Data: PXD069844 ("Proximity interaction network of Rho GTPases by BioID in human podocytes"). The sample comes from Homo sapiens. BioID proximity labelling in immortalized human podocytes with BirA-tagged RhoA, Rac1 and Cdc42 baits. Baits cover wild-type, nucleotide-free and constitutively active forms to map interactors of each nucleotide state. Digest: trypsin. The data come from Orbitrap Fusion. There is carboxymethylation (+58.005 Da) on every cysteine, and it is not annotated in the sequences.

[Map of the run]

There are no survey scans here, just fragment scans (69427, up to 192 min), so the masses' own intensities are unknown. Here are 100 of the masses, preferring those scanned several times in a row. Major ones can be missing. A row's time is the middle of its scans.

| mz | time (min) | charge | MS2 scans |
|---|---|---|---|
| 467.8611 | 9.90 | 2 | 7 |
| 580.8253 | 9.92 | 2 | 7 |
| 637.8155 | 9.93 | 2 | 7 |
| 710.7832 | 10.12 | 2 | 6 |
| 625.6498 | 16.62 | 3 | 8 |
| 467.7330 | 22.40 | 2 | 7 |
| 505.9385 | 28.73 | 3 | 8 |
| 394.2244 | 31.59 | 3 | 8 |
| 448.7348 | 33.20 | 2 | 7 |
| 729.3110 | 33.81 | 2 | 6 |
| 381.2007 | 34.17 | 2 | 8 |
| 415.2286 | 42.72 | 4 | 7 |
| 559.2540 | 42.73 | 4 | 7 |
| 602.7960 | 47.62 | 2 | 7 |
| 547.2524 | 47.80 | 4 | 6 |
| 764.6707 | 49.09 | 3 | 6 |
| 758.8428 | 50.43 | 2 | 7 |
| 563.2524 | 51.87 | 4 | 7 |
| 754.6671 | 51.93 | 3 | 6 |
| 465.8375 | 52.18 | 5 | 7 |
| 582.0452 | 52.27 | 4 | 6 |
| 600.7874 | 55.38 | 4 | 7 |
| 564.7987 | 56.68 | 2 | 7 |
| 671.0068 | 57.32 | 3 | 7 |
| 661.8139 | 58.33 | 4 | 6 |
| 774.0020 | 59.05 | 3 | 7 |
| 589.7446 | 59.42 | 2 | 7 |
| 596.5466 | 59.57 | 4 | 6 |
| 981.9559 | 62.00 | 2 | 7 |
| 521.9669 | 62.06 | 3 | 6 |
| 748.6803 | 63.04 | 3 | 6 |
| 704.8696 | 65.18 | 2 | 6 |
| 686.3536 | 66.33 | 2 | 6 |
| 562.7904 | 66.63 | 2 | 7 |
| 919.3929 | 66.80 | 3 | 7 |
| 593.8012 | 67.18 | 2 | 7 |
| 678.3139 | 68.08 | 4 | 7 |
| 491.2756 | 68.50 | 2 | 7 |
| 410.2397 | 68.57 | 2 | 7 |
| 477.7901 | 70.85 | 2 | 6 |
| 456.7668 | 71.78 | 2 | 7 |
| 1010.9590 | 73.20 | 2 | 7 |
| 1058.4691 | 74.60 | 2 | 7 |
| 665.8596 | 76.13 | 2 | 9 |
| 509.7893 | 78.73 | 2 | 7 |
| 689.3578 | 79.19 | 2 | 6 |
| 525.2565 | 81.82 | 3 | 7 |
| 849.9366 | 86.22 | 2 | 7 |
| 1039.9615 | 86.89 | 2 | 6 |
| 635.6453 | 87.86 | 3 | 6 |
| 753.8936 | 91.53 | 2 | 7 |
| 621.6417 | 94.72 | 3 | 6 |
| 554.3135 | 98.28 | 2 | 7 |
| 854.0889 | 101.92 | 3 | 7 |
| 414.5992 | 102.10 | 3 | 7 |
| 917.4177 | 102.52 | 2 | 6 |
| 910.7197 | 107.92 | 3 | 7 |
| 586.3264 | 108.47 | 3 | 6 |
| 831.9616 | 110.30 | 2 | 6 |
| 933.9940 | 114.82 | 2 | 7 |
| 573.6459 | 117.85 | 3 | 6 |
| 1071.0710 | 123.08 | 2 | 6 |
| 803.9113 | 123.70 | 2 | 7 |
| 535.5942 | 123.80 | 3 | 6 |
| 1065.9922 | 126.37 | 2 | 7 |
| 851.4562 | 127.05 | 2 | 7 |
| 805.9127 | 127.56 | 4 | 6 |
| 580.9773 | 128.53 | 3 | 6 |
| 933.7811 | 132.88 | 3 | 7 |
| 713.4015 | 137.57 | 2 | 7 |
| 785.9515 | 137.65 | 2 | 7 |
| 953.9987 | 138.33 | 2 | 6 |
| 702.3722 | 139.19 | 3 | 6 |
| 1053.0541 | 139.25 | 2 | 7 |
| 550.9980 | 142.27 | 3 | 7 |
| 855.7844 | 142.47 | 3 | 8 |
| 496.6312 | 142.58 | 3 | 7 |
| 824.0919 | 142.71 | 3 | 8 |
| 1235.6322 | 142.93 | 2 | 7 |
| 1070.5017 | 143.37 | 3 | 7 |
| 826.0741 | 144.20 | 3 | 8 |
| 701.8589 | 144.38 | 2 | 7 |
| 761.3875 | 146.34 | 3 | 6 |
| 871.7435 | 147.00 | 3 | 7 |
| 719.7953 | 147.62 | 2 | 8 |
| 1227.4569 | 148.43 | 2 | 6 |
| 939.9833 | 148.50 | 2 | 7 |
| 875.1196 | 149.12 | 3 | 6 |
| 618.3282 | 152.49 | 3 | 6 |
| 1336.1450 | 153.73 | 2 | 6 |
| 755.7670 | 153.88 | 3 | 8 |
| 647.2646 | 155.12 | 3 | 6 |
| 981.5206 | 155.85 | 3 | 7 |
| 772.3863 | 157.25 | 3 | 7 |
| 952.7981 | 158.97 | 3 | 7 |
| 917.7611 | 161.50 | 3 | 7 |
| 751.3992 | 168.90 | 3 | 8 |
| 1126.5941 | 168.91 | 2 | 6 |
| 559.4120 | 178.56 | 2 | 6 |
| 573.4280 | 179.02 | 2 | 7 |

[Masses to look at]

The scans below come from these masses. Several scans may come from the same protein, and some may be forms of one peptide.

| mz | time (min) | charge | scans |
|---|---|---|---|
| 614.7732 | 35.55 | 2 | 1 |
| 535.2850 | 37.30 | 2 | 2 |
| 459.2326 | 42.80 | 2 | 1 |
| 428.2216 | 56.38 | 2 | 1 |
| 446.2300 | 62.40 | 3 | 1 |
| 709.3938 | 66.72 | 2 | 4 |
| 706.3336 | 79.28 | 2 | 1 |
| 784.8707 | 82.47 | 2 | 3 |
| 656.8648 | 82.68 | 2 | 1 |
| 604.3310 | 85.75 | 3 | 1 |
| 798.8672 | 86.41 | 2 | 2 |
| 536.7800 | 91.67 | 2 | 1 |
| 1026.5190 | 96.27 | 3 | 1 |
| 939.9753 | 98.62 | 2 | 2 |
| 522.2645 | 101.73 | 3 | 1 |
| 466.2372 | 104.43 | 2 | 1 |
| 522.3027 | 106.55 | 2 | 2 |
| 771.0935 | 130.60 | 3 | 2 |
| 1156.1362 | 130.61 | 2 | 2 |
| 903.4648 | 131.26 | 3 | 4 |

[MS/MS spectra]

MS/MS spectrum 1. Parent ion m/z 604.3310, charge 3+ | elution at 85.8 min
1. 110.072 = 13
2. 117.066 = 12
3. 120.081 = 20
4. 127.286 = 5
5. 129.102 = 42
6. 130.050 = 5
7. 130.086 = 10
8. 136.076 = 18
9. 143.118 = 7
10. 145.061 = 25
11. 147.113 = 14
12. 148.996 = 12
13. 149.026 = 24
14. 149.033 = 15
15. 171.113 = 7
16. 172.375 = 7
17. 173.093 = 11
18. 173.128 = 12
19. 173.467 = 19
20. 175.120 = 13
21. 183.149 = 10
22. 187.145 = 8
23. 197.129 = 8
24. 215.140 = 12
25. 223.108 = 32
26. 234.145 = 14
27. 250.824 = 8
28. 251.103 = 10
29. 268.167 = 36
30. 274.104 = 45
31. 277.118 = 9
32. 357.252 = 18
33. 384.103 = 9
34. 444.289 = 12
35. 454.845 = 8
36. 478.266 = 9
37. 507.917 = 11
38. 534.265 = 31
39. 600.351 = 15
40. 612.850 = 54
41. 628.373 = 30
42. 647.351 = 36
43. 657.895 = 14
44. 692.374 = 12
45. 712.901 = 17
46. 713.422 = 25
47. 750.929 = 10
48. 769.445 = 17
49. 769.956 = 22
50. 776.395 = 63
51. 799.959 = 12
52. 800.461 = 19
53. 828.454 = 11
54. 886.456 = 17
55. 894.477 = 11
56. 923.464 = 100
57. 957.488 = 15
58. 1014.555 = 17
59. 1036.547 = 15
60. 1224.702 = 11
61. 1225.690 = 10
Call: SGEISLPIKEEPSPISK, probability 99%
From: Myocardin-related transcription factor B (MRTFB, Q9ULH7)
Peak annotations:
117.07  a2
129.10  y1-H2O
130.09  y1-NH3
145.06  b2
147.11  y1
234.15  y2
274.10  b3
444.29  y4
612.85  y11(2+)
628.37  y6
712.90  y13(2+)
769.45  y14(2+)
886.46  y8
1014.56  y9
1036.55  b10-H2O
1224.70  y11

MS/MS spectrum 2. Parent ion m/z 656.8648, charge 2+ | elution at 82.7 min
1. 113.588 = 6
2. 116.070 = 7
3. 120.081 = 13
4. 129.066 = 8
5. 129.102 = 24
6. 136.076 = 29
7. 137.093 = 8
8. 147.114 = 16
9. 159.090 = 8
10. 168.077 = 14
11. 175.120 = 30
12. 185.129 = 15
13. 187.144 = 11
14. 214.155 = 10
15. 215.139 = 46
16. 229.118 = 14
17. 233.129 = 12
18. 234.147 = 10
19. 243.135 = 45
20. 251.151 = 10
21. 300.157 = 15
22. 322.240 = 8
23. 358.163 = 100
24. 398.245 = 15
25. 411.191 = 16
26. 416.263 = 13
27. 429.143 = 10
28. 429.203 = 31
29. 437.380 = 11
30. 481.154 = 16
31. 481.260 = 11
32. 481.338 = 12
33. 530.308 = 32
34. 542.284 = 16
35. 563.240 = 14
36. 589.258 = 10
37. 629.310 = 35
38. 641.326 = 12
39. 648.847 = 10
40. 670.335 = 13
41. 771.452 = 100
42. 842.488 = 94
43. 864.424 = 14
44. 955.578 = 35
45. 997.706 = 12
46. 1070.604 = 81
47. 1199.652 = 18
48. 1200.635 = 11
Call: IEDLALQNQIR, probability 99%
From: Arf-GAP with GTPase, ANK repeat and PH domain-containing protein 3 (AGAP3, Q96P47)
Peak annotations:
175.12  y1
185.13  int. LA
215.14  a2
229.12  int. DL
243.14  b2
300.16  int. DLA
358.16  b3
416.26  y3
429.20  int. EDLA
530.31  y4
542.28  b5
771.45  y6
842.49  y7
955.58  y8
1070.60  y9
1199.65  y10

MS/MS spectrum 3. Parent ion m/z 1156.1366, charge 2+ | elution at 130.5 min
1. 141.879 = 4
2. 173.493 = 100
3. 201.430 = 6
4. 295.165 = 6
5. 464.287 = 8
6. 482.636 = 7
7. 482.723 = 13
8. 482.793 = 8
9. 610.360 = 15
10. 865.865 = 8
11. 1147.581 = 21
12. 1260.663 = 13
Call: VPATLQVLQTLPEENYQVLR, probability 60%
From: Rho GTPase-activating protein 1 (ARHGAP1, Q07960), if the peptide is right
Peak annotations:
464.29  b5-H2O
610.36  b6
1147.58  y9
1260.66  y10

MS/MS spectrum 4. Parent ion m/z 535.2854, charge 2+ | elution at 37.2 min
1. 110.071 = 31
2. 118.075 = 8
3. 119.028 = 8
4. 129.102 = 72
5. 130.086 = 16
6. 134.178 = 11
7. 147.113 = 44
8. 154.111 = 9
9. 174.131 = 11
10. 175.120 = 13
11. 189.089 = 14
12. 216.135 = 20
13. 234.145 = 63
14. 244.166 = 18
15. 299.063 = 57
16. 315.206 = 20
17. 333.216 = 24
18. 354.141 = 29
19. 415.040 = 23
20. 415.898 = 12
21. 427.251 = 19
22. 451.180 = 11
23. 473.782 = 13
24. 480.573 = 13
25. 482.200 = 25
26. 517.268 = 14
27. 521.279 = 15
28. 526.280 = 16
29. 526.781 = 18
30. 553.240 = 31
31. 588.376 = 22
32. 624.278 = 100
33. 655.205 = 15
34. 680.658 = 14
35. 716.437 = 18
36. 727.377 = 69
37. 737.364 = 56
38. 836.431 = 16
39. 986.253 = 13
Call: [Formyl]-STHQAAIVSK, probability 60%; S[Formyl]THQAAIVSK, probability 20%; ST[Formyl]HQAAIVSK, probability 5%
From: Caldesmon (CALD1, Q05682)
Peak annotations (top candidate):
110.07  immonium H
129.10  y1-H2O
130.09  y1-NH3
147.11  y1
189.09  a2
216.14  y2-H2O
234.15  y2
315.21  y3-H2O
333.22  y3
354.14  b3
427.25  y8(2+)
482.20  b4
526.28  precursor-H2O(2+)
526.78  precursor-NH3(2+)
553.24  b5
588.38  y6
624.28  b6
716.44  y7
737.36  b7
836.43  b8

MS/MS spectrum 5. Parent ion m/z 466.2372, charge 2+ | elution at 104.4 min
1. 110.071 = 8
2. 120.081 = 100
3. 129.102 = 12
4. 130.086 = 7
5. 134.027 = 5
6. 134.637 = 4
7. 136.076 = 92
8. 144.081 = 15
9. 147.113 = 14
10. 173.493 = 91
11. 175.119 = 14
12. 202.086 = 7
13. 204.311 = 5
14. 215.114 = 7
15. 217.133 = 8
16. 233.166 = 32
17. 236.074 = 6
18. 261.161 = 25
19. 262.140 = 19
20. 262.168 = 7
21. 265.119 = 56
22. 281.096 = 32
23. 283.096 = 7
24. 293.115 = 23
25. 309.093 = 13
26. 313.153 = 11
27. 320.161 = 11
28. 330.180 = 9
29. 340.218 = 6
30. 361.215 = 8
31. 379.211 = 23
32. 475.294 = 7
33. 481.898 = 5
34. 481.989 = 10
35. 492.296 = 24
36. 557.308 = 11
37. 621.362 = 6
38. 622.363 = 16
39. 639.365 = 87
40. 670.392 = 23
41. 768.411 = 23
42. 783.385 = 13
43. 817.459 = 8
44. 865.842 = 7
Call: YEFLFGR, probability 99%
From: PH and SEC7 domain-containing protein 3 (PSD3, Q9NYI0)
Peak annotations:
120.08  immonium F
136.08  immonium Y
175.12  y1
215.11  y2-NH3
233.17  int. FL-CO
261.16  int. FL
265.12  a2
293.12  b2
379.21  y3
492.30  y4
639.37  y5
768.41  y6

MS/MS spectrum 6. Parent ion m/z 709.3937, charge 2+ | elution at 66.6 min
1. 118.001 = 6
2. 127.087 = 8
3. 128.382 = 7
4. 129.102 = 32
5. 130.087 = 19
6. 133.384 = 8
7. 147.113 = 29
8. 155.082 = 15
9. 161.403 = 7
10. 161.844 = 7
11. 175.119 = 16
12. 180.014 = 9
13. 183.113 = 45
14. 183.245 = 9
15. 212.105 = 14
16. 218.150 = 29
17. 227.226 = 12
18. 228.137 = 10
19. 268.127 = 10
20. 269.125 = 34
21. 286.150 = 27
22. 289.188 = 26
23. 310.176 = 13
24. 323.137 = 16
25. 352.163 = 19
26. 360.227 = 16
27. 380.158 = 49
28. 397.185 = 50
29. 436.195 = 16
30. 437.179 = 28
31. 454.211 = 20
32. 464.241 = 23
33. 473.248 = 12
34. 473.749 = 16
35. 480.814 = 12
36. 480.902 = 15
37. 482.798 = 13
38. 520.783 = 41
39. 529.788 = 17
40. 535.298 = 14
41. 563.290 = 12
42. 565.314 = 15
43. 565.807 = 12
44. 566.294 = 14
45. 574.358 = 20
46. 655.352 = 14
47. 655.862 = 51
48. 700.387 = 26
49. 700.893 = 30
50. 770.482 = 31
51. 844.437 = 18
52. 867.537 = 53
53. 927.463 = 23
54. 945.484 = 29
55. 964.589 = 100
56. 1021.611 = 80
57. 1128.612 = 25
Call: PGGGQGPPPVTLAAAK, probability 99%
From: Integrin alpha-3 (ITGA3, P26006)
Peak annotations:
127.09  a2
129.10  y1-H2O
130.09  y1-NH3
147.11  y1
155.08  b2
212.11  b3
218.15  y2
269.13  b4
289.19  y3
360.23  y4
380.16  b5-NH3
397.19  b5
436.20  b6-H2O
437.18  b6-NH3
454.21  b6
482.80  y10(2+)
574.36  y6
700.39  precursor-H2O(2+)
700.89  precursor-NH3(2+)
770.48  y8
844.44  b10
867.54  y9
927.46  b11-H2O
945.48  b11
964.59  y10
1021.61  y11

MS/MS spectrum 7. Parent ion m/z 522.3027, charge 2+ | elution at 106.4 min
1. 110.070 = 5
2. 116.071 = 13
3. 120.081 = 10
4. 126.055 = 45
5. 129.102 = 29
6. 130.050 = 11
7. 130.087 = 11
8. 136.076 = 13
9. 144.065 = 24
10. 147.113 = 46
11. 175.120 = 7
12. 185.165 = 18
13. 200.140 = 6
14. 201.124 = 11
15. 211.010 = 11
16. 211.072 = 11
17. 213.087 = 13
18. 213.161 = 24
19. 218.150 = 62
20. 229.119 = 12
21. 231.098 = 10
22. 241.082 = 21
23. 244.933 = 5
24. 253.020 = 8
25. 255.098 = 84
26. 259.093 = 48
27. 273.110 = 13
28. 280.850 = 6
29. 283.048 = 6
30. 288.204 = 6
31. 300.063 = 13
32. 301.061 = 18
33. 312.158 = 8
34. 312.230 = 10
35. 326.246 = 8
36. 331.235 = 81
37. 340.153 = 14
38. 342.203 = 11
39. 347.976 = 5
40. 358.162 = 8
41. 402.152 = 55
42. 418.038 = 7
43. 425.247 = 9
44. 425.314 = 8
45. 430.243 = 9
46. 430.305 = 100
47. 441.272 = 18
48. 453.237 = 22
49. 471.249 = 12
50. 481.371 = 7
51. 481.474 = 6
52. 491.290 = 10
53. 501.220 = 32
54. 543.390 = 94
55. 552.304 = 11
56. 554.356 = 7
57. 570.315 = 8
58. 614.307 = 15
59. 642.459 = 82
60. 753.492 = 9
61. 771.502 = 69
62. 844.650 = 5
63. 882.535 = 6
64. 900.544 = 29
Call: [Acetyl]-TEEVIVIAK, probability 99%
From: Cytoplasmic protein NCK2 (NCK2, O43639)
Peak annotations:
116.07  a1
129.10  y1-H2O
130.09  y1-NH3
144.07  b1
147.11  y1
185.17  int. VI-CO
200.14  y2-H2O
201.12  y2-NH3
213.16  int. VI
218.15  y2
229.12  int. EV
231.10  int. EE-CO
241.08  int. EE-H2O
255.10  b2-H2O
259.09  int. EE
273.11  b2
312.23  int. VIV
326.25  int. IVI
331.24  y3
340.15  int. EEV-H2O
342.20  int. EVI
358.16  int. EEV
402.15  b3
425.31  int. VIVI
430.31  y4
441.27  int. EVIV
471.25  int. EEVI
501.22  b4
543.39  y5
614.31  b5
642.46  y6
753.49  y7-H2O
771.50  y7
882.54  y8-H2O
900.54  y8

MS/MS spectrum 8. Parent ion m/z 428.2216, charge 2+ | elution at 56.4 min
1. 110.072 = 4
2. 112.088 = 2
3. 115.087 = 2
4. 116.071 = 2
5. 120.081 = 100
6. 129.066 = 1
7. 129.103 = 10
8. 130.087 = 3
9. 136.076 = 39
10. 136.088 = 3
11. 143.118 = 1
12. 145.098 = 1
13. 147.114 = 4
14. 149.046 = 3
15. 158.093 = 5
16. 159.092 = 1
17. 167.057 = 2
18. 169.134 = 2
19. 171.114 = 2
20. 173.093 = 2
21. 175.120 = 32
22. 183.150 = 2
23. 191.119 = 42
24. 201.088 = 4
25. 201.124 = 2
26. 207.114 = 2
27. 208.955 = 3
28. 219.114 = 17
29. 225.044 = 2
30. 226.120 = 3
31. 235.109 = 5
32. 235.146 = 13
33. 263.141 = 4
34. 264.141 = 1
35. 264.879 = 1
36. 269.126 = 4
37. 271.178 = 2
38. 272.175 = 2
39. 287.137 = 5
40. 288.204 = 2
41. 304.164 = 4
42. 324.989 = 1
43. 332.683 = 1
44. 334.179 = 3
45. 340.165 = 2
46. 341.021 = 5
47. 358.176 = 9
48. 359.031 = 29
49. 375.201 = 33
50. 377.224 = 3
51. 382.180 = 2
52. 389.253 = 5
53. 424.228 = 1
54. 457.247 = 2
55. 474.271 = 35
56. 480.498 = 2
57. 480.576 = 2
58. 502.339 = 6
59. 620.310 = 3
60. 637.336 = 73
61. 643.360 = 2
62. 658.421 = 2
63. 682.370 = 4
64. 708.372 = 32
Call: FAYVAER, probability 99%
From: Cytoplasmic protein NCK2 (NCK2, O43639)
Peak annotations:
112.09  immonium R-NH3
120.08  immonium F
136.08  immonium Y
143.12  int. VA-CO
158.09  y1-NH3
171.11  int. VA
173.09  int. AE-CO
175.12  y1
191.12  a2
201.09  int. AE
207.11  int. AY-CO
219.11  b2
235.11  int. AY
235.15  int. YV-CO
263.14  int. YV
287.14  y2-NH3
304.16  y2
334.18  int. AYV
358.18  y3-NH3
375.20  y3
382.18  b3
457.25  y4-NH3
474.27  y4
620.31  y5-NH3
637.34  y5
708.37  y6

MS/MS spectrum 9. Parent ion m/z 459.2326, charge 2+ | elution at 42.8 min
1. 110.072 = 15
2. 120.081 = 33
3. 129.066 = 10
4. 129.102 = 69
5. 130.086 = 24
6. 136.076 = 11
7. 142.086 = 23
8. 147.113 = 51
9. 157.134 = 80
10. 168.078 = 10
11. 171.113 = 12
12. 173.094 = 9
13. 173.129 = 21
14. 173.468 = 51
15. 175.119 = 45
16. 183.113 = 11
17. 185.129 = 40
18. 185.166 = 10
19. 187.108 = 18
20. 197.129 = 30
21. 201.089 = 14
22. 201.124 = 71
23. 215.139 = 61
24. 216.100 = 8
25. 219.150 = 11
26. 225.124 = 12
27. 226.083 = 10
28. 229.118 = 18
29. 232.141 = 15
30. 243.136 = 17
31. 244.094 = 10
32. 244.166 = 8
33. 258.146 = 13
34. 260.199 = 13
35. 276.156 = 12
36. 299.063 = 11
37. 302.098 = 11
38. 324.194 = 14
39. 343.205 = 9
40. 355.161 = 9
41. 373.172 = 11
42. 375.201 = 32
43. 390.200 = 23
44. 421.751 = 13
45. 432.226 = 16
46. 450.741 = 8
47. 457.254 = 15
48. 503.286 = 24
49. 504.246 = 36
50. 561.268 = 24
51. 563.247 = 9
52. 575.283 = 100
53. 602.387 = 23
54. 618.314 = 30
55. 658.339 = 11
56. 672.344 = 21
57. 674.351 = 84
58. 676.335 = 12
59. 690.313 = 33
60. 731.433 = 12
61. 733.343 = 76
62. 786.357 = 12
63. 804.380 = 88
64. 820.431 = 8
Call: LADDLNEK, probability 99%
From: Myocardin-related transcription factor B (MRTFB, Q9ULH7) (or a close relative)
Peak annotations:
129.10  y1-H2O
130.09  y1-NH3
147.11  y1
157.13  a2
185.13  b2
243.14  y4-H2O(2+)
258.15  y2-H2O
276.16  y2
302.10  int. ADD
373.17  y3-NH3
390.20  y3
503.29  y4
618.31  y5
733.34  y6
786.36  y7-H2O
804.38  y7

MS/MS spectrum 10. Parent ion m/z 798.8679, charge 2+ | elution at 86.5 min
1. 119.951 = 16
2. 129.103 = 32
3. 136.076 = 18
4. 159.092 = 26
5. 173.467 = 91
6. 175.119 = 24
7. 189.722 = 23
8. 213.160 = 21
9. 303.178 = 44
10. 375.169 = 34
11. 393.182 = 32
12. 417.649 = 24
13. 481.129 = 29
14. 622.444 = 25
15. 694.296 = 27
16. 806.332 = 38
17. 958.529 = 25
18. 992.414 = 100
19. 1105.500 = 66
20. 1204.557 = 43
Call: YTQVLWS[Formyl]GSEDQR, probability 45%; YTQVLWSGS[Formyl]EDQR, probability 40%
From: Integrin alpha-3 (ITGA3, P26006)
Peak annotations (top candidate):
136.08  immonium Y
159.09  immonium W
175.12  y1
213.16  int. VL
303.18  y2
375.17  b3-H2O
393.18  b3
806.33  y7
992.41  y8
1105.50  y9
1204.56  y10

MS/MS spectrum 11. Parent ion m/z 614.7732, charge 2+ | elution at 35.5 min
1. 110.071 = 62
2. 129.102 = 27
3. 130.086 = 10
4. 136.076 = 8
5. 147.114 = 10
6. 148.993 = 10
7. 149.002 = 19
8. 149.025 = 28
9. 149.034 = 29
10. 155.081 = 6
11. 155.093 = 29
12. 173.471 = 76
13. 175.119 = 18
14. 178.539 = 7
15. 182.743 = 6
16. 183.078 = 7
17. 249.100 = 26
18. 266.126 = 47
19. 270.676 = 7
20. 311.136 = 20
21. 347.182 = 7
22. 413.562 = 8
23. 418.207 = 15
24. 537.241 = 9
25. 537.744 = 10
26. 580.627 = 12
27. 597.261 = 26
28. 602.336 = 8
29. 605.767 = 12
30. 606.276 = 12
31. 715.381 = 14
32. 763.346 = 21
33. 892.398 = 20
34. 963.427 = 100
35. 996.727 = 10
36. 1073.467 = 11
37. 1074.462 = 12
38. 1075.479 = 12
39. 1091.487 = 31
Call: HQAECALNER, probability 99%
From: Cytoplasmic protein NCK2 (NCK2, O43639)
Peak annotations:
110.07  immonium H
175.12  y1
249.10  b2-NH3
266.13  b2
418.21  y3
537.24  y9-H2O(2+)
537.74  y9-H2O(2+) M+1
602.34  y5
605.77  precursor-H2O(2+)
763.35  y6
892.40  y7
963.43  y8
1073.47  y9-H2O
1074.46  y9-NH3
1091.49  y9

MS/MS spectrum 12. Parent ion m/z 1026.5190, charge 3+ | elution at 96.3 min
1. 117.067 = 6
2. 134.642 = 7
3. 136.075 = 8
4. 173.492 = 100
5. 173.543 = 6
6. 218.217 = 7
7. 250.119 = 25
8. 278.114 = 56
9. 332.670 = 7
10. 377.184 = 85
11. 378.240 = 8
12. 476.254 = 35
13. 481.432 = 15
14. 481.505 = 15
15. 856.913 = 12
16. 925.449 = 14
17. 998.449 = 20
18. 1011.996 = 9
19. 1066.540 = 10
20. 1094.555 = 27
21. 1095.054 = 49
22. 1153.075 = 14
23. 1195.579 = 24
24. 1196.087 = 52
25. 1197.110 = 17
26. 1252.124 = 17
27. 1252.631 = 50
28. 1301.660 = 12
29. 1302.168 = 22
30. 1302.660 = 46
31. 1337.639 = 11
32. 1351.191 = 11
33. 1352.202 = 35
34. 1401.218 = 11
Call: NYVVVLSDGPALHPAHAPQISYTGPSSSGR, probability 90%
From: Cytoplasmic protein NCK2 (NCK2, O43639)
Peak annotations:
136.08  immonium Y
250.12  a2
278.11  b2
377.18  b3
476.25  b4
856.91  y17(2+)
925.45  y18(2+)
998.45  y10
1094.56  y22(2+)
1095.05  y22(2+) M+1
1195.58  y24(2+)
1196.09  y24(2+) M+1
1252.12  y25(2+)
1301.66  y26(2+)
1302.17  y26(2+) M+1
1302.66  y26(2+) M+2
1351.19  y27(2+)

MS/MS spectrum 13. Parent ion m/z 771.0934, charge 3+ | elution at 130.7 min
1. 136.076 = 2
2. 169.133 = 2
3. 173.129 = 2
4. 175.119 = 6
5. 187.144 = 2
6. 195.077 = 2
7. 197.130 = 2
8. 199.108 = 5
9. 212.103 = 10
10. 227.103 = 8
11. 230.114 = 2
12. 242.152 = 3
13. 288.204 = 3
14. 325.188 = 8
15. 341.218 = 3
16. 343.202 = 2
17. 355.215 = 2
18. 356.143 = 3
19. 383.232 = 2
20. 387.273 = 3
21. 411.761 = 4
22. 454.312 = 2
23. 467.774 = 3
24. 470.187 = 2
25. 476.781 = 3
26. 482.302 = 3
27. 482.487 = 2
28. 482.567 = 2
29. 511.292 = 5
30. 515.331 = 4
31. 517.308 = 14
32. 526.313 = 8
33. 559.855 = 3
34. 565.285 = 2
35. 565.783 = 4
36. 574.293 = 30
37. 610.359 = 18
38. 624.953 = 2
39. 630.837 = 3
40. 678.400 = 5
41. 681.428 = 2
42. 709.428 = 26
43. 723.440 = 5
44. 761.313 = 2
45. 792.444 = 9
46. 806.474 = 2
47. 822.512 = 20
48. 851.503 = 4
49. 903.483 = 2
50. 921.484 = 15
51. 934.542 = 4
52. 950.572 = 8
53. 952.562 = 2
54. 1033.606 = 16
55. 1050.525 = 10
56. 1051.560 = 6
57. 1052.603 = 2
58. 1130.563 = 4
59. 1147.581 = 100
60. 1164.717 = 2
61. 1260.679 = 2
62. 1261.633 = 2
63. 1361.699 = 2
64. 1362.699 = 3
Call: VPATLQVLQTLPEENYQVLR, probability 99%
From: Rho GTPase-activating protein 1 (ARHGAP1, Q07960)
Peak annotations:
136.08  immonium Y
169.13  a2
175.12  y1
197.13  b2
199.11  int. PE-CO
212.10  int. QT-H2O
227.10  int. PE
230.11  int. QT
242.15  int. LQ
288.20  y2
325.19  int. TLQ-H2O
341.22  int. LQV
343.20  int. TLQ
383.23  int. PATL
387.27  y3
470.19  int. PEEN
482.30  b5
511.29  int. PATLQ
515.33  y4
565.29  y9-H2O(2+)
565.78  y9-NH3(2+)
574.29  y9(2+)
610.36  b6
630.84  y10(2+)
678.40  y5
709.43  b7
761.31  int. PEENYQ
792.44  y6
822.51  b8
903.48  y7-H2O
921.48  y7
950.57  b9
1033.61  b10-H2O
1050.53  y8
1130.56  y9-NH3
1147.58  y9
1164.72  b11
1260.68  y10
1361.70  y11
1362.70  y11 M+1

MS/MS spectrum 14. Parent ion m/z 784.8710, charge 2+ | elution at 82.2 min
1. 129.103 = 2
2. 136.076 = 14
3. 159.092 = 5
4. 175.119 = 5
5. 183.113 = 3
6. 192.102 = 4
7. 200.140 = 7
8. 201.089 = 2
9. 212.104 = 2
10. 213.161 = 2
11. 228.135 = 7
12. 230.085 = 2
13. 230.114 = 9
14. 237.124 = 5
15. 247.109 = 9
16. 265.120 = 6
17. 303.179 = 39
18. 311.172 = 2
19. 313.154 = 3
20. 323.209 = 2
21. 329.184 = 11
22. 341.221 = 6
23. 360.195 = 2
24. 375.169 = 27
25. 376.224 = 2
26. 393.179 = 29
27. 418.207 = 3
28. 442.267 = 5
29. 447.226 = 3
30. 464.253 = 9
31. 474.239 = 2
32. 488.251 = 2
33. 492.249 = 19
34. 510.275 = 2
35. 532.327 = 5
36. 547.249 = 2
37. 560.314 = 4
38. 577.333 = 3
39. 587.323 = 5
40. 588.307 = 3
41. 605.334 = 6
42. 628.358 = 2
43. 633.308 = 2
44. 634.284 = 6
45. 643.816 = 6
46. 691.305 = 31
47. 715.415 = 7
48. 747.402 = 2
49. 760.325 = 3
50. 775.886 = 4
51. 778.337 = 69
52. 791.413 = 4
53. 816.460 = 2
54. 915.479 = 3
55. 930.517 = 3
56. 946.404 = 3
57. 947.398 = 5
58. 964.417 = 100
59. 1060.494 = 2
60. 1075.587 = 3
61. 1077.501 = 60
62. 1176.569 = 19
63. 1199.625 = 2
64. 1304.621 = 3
Call: YTQVLWSGSEDQR, probability 99%
From: Integrin alpha-3 (ITGA3, P26006)
Peak annotations:
136.08  immonium Y
159.09  immonium W
175.12  y1
200.14  int. QV-CO
212.10  int. TQ-H2O
213.16  int. VL
228.14  int. QV
230.11  int. TQ
237.12  a2
247.11  b2-H2O
265.12  b2
303.18  y2
311.17  int. TQV-H2O
329.18  int. TQV
341.22  int. QVL
375.17  b3-H2O
393.18  b3
418.21  y3
442.27  int. TQVL
464.25  a4
474.24  b4-H2O
492.25  b4
547.25  y4
587.32  b5-H2O
588.31  b5-NH3
605.33  b5
634.28  y5
643.82  y11-H2O(2+)
691.31  y6
760.33  y7-H2O
778.34  y7
791.41  b6
946.40  y8-H2O
947.40  y8-NH3
964.42  y8
1077.50  y9
1176.57  y10
1304.62  y11

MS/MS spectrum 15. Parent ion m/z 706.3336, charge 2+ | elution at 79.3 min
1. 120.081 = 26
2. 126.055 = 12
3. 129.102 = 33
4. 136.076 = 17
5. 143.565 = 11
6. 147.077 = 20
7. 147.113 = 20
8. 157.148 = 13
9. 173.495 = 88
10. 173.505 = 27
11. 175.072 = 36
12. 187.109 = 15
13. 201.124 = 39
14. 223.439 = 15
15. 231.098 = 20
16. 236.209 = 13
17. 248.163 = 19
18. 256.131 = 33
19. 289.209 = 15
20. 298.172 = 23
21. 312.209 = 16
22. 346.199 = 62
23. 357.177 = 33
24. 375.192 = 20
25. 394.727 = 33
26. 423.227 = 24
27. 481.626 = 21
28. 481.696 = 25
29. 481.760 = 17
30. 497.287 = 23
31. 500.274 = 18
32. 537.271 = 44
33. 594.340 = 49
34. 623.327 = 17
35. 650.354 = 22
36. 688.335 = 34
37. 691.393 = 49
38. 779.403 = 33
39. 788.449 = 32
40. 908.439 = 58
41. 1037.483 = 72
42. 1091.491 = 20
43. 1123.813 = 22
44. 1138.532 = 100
Call: SSVTEEELNFEK, probability 99%
From: Cytoplasmic protein NCK2 (NCK2, O43639)
Peak annotations:
120.08  immonium F
129.10  y1-H2O
147.08  a2
147.11  y1
175.07  b2
187.11  int. SV
201.12  int. VT
231.10  int. TE
256.13  b3-H2O
357.18  b4-H2O
375.19  b4
423.23  y3
537.27  y4
650.35  y5
779.40  y6
908.44  y7
1037.48  y8
1138.53  y9

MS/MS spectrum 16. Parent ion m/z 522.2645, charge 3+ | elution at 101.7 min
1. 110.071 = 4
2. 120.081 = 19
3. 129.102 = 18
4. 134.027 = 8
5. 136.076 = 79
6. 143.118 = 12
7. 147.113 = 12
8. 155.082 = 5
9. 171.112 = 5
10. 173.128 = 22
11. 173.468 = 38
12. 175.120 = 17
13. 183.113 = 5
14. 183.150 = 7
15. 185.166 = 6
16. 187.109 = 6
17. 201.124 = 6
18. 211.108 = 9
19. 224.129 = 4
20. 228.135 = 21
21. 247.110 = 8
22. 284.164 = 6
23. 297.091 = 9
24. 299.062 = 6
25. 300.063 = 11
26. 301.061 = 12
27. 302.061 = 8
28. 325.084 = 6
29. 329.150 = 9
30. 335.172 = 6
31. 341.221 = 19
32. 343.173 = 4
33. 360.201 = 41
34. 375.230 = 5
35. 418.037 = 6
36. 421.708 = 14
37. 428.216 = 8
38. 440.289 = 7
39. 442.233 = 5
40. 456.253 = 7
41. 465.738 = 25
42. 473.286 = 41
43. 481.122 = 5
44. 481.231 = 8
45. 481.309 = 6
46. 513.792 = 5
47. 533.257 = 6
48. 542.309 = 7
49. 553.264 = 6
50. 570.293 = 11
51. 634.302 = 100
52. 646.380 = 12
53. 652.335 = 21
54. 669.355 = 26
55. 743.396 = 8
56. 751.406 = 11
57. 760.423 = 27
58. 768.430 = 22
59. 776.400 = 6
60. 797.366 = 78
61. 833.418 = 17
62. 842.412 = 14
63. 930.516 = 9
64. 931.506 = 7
Call: VQLVDNVYCIGQR, probability 99%
From: Cytoplasmic protein NCK2 (NCK2, O43639)
Peak annotations:
136.08  immonium Y
175.12  y1
211.11  b2-NH3
228.14  b2
329.15  int. VDN
341.22  b3
343.17  y3-NH3
360.20  y3
428.22  int. VDNV
440.29  b4
442.23  int. LVDN
473.29  y4
634.30  y5
652.34  b6-NH3
669.36  b6
751.41  b7-NH3
768.43  b7
797.37  y6

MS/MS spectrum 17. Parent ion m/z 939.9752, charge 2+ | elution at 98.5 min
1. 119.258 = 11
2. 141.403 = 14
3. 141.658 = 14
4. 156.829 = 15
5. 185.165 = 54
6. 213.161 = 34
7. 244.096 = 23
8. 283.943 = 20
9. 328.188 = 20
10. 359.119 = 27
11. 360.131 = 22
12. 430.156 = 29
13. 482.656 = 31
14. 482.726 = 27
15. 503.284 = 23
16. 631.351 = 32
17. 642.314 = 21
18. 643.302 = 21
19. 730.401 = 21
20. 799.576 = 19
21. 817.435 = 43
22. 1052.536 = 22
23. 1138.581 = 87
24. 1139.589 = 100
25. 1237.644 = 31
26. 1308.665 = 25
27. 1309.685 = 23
Call: VLDQDAVSSFSVQQVEK, probability 99%
From: PH and SEC7 domain-containing protein 3 (PSD3, Q9NYI0)
Peak annotations:
185.17  a2
213.16  b2
244.10  int. DQ
328.19  b3
359.12  int. DQD
430.16  int. DQDA
503.28  y4
631.35  y5
642.31  b6
730.40  y6
817.44  y7
1138.58  y10
1139.59  y10 M+1
1237.64  y11
1308.67  y12

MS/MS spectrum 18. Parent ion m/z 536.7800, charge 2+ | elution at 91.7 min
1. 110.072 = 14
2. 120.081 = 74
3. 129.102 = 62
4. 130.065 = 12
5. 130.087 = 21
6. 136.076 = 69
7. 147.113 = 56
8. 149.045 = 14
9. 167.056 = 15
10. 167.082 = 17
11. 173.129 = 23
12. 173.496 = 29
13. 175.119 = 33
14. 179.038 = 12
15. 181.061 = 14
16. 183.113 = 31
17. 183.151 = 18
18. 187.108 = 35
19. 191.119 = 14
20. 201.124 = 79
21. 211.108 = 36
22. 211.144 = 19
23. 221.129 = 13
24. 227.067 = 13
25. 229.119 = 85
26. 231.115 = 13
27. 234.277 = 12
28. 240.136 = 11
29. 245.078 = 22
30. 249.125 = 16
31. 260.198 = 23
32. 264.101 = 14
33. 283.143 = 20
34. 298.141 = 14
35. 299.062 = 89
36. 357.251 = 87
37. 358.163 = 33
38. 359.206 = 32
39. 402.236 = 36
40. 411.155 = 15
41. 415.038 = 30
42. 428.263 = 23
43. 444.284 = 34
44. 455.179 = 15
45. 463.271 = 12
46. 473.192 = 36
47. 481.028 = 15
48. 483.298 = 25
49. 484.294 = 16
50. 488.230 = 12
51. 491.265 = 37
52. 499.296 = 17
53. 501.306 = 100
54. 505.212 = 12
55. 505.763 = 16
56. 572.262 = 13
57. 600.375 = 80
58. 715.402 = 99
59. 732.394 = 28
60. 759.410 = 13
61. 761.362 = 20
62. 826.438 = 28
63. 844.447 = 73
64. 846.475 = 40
Call: [Formyl]-TVEDVGSPLK, probability 90%
From: Integrin alpha-3 (ITGA3, P26006)
Peak annotations:
129.10  y1-H2O
130.09  y1-NH3
147.11  y1
183.15  int. PL-CO
201.12  a2
211.11  b2-H2O
211.14  int. PL
227.07  int. ED-H2O
229.12  b2
245.08  int. ED
260.20  y2
357.25  y3
358.16  b3
444.28  y4
455.18  b4-H2O
473.19  b4
483.30  y5-H2O
501.31  y5
572.26  b5
600.38  y6
715.40  y7
826.44  y8-H2O
844.45  y8

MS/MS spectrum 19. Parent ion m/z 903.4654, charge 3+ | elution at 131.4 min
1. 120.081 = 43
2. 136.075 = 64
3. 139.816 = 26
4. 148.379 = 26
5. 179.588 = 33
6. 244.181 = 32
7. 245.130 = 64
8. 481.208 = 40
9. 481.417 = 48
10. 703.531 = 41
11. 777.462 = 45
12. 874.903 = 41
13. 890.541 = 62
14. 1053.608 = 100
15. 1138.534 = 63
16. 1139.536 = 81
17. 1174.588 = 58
Call: VLHVVQTLYPFSSVTEEELNFEK, probability 60%
From: Cytoplasmic protein NCK2 (NCK2, O43639), if the peptide is right
Peak annotations:
120.08  immonium F
136.08  immonium Y
245.13  int. PF
777.46  b7
890.54  b8
1053.61  b9
1138.53  y9
1139.54  y9 M+1

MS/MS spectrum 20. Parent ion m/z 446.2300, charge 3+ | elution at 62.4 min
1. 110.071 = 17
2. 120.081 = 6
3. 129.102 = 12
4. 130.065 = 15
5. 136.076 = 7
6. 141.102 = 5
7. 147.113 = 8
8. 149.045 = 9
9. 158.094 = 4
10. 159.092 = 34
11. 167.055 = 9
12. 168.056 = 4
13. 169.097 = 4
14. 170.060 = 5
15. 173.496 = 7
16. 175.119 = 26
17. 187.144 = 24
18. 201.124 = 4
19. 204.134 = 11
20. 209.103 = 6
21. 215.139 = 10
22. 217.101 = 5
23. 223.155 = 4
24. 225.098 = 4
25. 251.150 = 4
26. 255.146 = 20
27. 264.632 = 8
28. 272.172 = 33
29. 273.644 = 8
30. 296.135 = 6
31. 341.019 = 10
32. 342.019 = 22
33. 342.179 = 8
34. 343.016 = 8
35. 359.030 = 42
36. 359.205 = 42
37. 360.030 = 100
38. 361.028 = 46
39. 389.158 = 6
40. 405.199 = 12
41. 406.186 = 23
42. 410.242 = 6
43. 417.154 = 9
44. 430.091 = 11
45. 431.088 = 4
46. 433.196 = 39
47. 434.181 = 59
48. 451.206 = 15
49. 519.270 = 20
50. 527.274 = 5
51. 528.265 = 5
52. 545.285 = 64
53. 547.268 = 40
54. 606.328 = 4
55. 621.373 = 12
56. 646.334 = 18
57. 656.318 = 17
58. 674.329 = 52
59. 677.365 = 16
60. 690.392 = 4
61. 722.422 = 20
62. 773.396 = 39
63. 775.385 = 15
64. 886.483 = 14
Call: QNAHIVEWSPR, probability 99%
From: p21-activated protein kinase-interacting protein 1 (PAK1IP1, Q9NWT1)
Peak annotations:
110.07  immonium H
158.09  y1-NH3
159.09  immonium W
175.12  y1
209.10  int. AH
217.10  b4-H2O(2+)
223.16  int. HI-CO
225.10  b2-H2O
251.15  int. HI
255.15  y2-NH3
264.63  y4-NH3(2+)
272.17  y2
273.64  b5-H2O(2+)
296.14  b3-H2O
342.18  y3-NH3
359.21  y3
433.20  b4-H2O
434.18  b4-NH3
451.21  b4
527.27  y4-H2O
545.29  y4
547.27  b5-NH3
646.33  b6-NH3
656.32  y5-H2O
674.33  y5
773.40  y6
886.48  y7

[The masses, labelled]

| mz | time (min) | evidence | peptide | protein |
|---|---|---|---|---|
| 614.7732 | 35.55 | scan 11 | HQAECALNER | NCK2 |
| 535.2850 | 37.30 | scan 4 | [Formyl]-STHQAAIVSK (site uncertain) | CALD1 |
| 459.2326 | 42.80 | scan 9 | LADDLNEK | MRTFB (or a close relative) |
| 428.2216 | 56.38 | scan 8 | FAYVAER | NCK2 |
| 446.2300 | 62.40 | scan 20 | QNAHIVEWSPR | PAK1IP1 |
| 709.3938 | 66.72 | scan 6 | PGGGQGPPPVTLAAAK | ITGA3 |
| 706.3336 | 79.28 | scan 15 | SSVTEEELNFEK | NCK2 |
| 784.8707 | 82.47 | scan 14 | YTQVLWSGSEDQR | ITGA3 |
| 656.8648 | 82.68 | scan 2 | IEDLALQNQIR | AGAP3 |
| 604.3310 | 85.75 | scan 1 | SGEISLPIKEEPSPISK | MRTFB |
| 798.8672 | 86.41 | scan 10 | YTQVLWS[Formyl]GSEDQR (site uncertain) | ITGA3 |
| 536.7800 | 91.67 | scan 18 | [Formyl]-TVEDVGSPLK | ITGA3 |
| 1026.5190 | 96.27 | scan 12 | NYVVVLSDGPALHPAHAPQISYTGPSSSGR | NCK2 |
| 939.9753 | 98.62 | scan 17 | VLDQDAVSSFSVQQVEK | PSD3 |
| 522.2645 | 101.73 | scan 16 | VQLVDNVYCIGQR | NCK2 |
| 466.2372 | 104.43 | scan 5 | YEFLFGR | PSD3 |
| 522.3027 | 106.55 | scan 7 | [Acetyl]-TEEVIVIAK | NCK2 |
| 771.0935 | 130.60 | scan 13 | VPATLQVLQTLPEENYQVLR | ARHGAP1 |
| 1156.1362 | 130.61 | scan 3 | VPATLQVLQTLPEENYQVLR (uncertain) | ARHGAP1, if the peptide is right |
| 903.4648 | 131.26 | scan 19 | VLHVVQTLYPFSSVTEEELNFEK (uncertain) | NCK2, if the peptide is right |

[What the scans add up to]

- Scans 1 and 9: 2 peptides of Myocardin-related transcription factor B (MRTFB, Q9ULH7). These scans cover residues 126-133 and 909-925 of its 1088 residues. 1 of the peptides could also come from a close relative.
- Scans 5 and 17: 2 peptides of PH and SEC7 domain-containing protein 3 (PSD3, Q9NYI0). These scans cover residues 29-35 and 155-171 of its 1048 residues.
- Scans 6, 10, 14 and 18: 3 peptides of Integrin alpha-3 (ITGA3, P26006). These scans cover residues 144-156, 787-796 and 879-894 of its 1051 residues.
- Scans 7, 8, 11, 12, 15 and 16: 6 peptides of Cytoplasmic protein NCK2 (NCK2, O43639). These scans cover residues 2-10, 120-126, 207-218, 250-279, 293-302 and 335-347 of its 380 residues. Scan 19 may belong here too.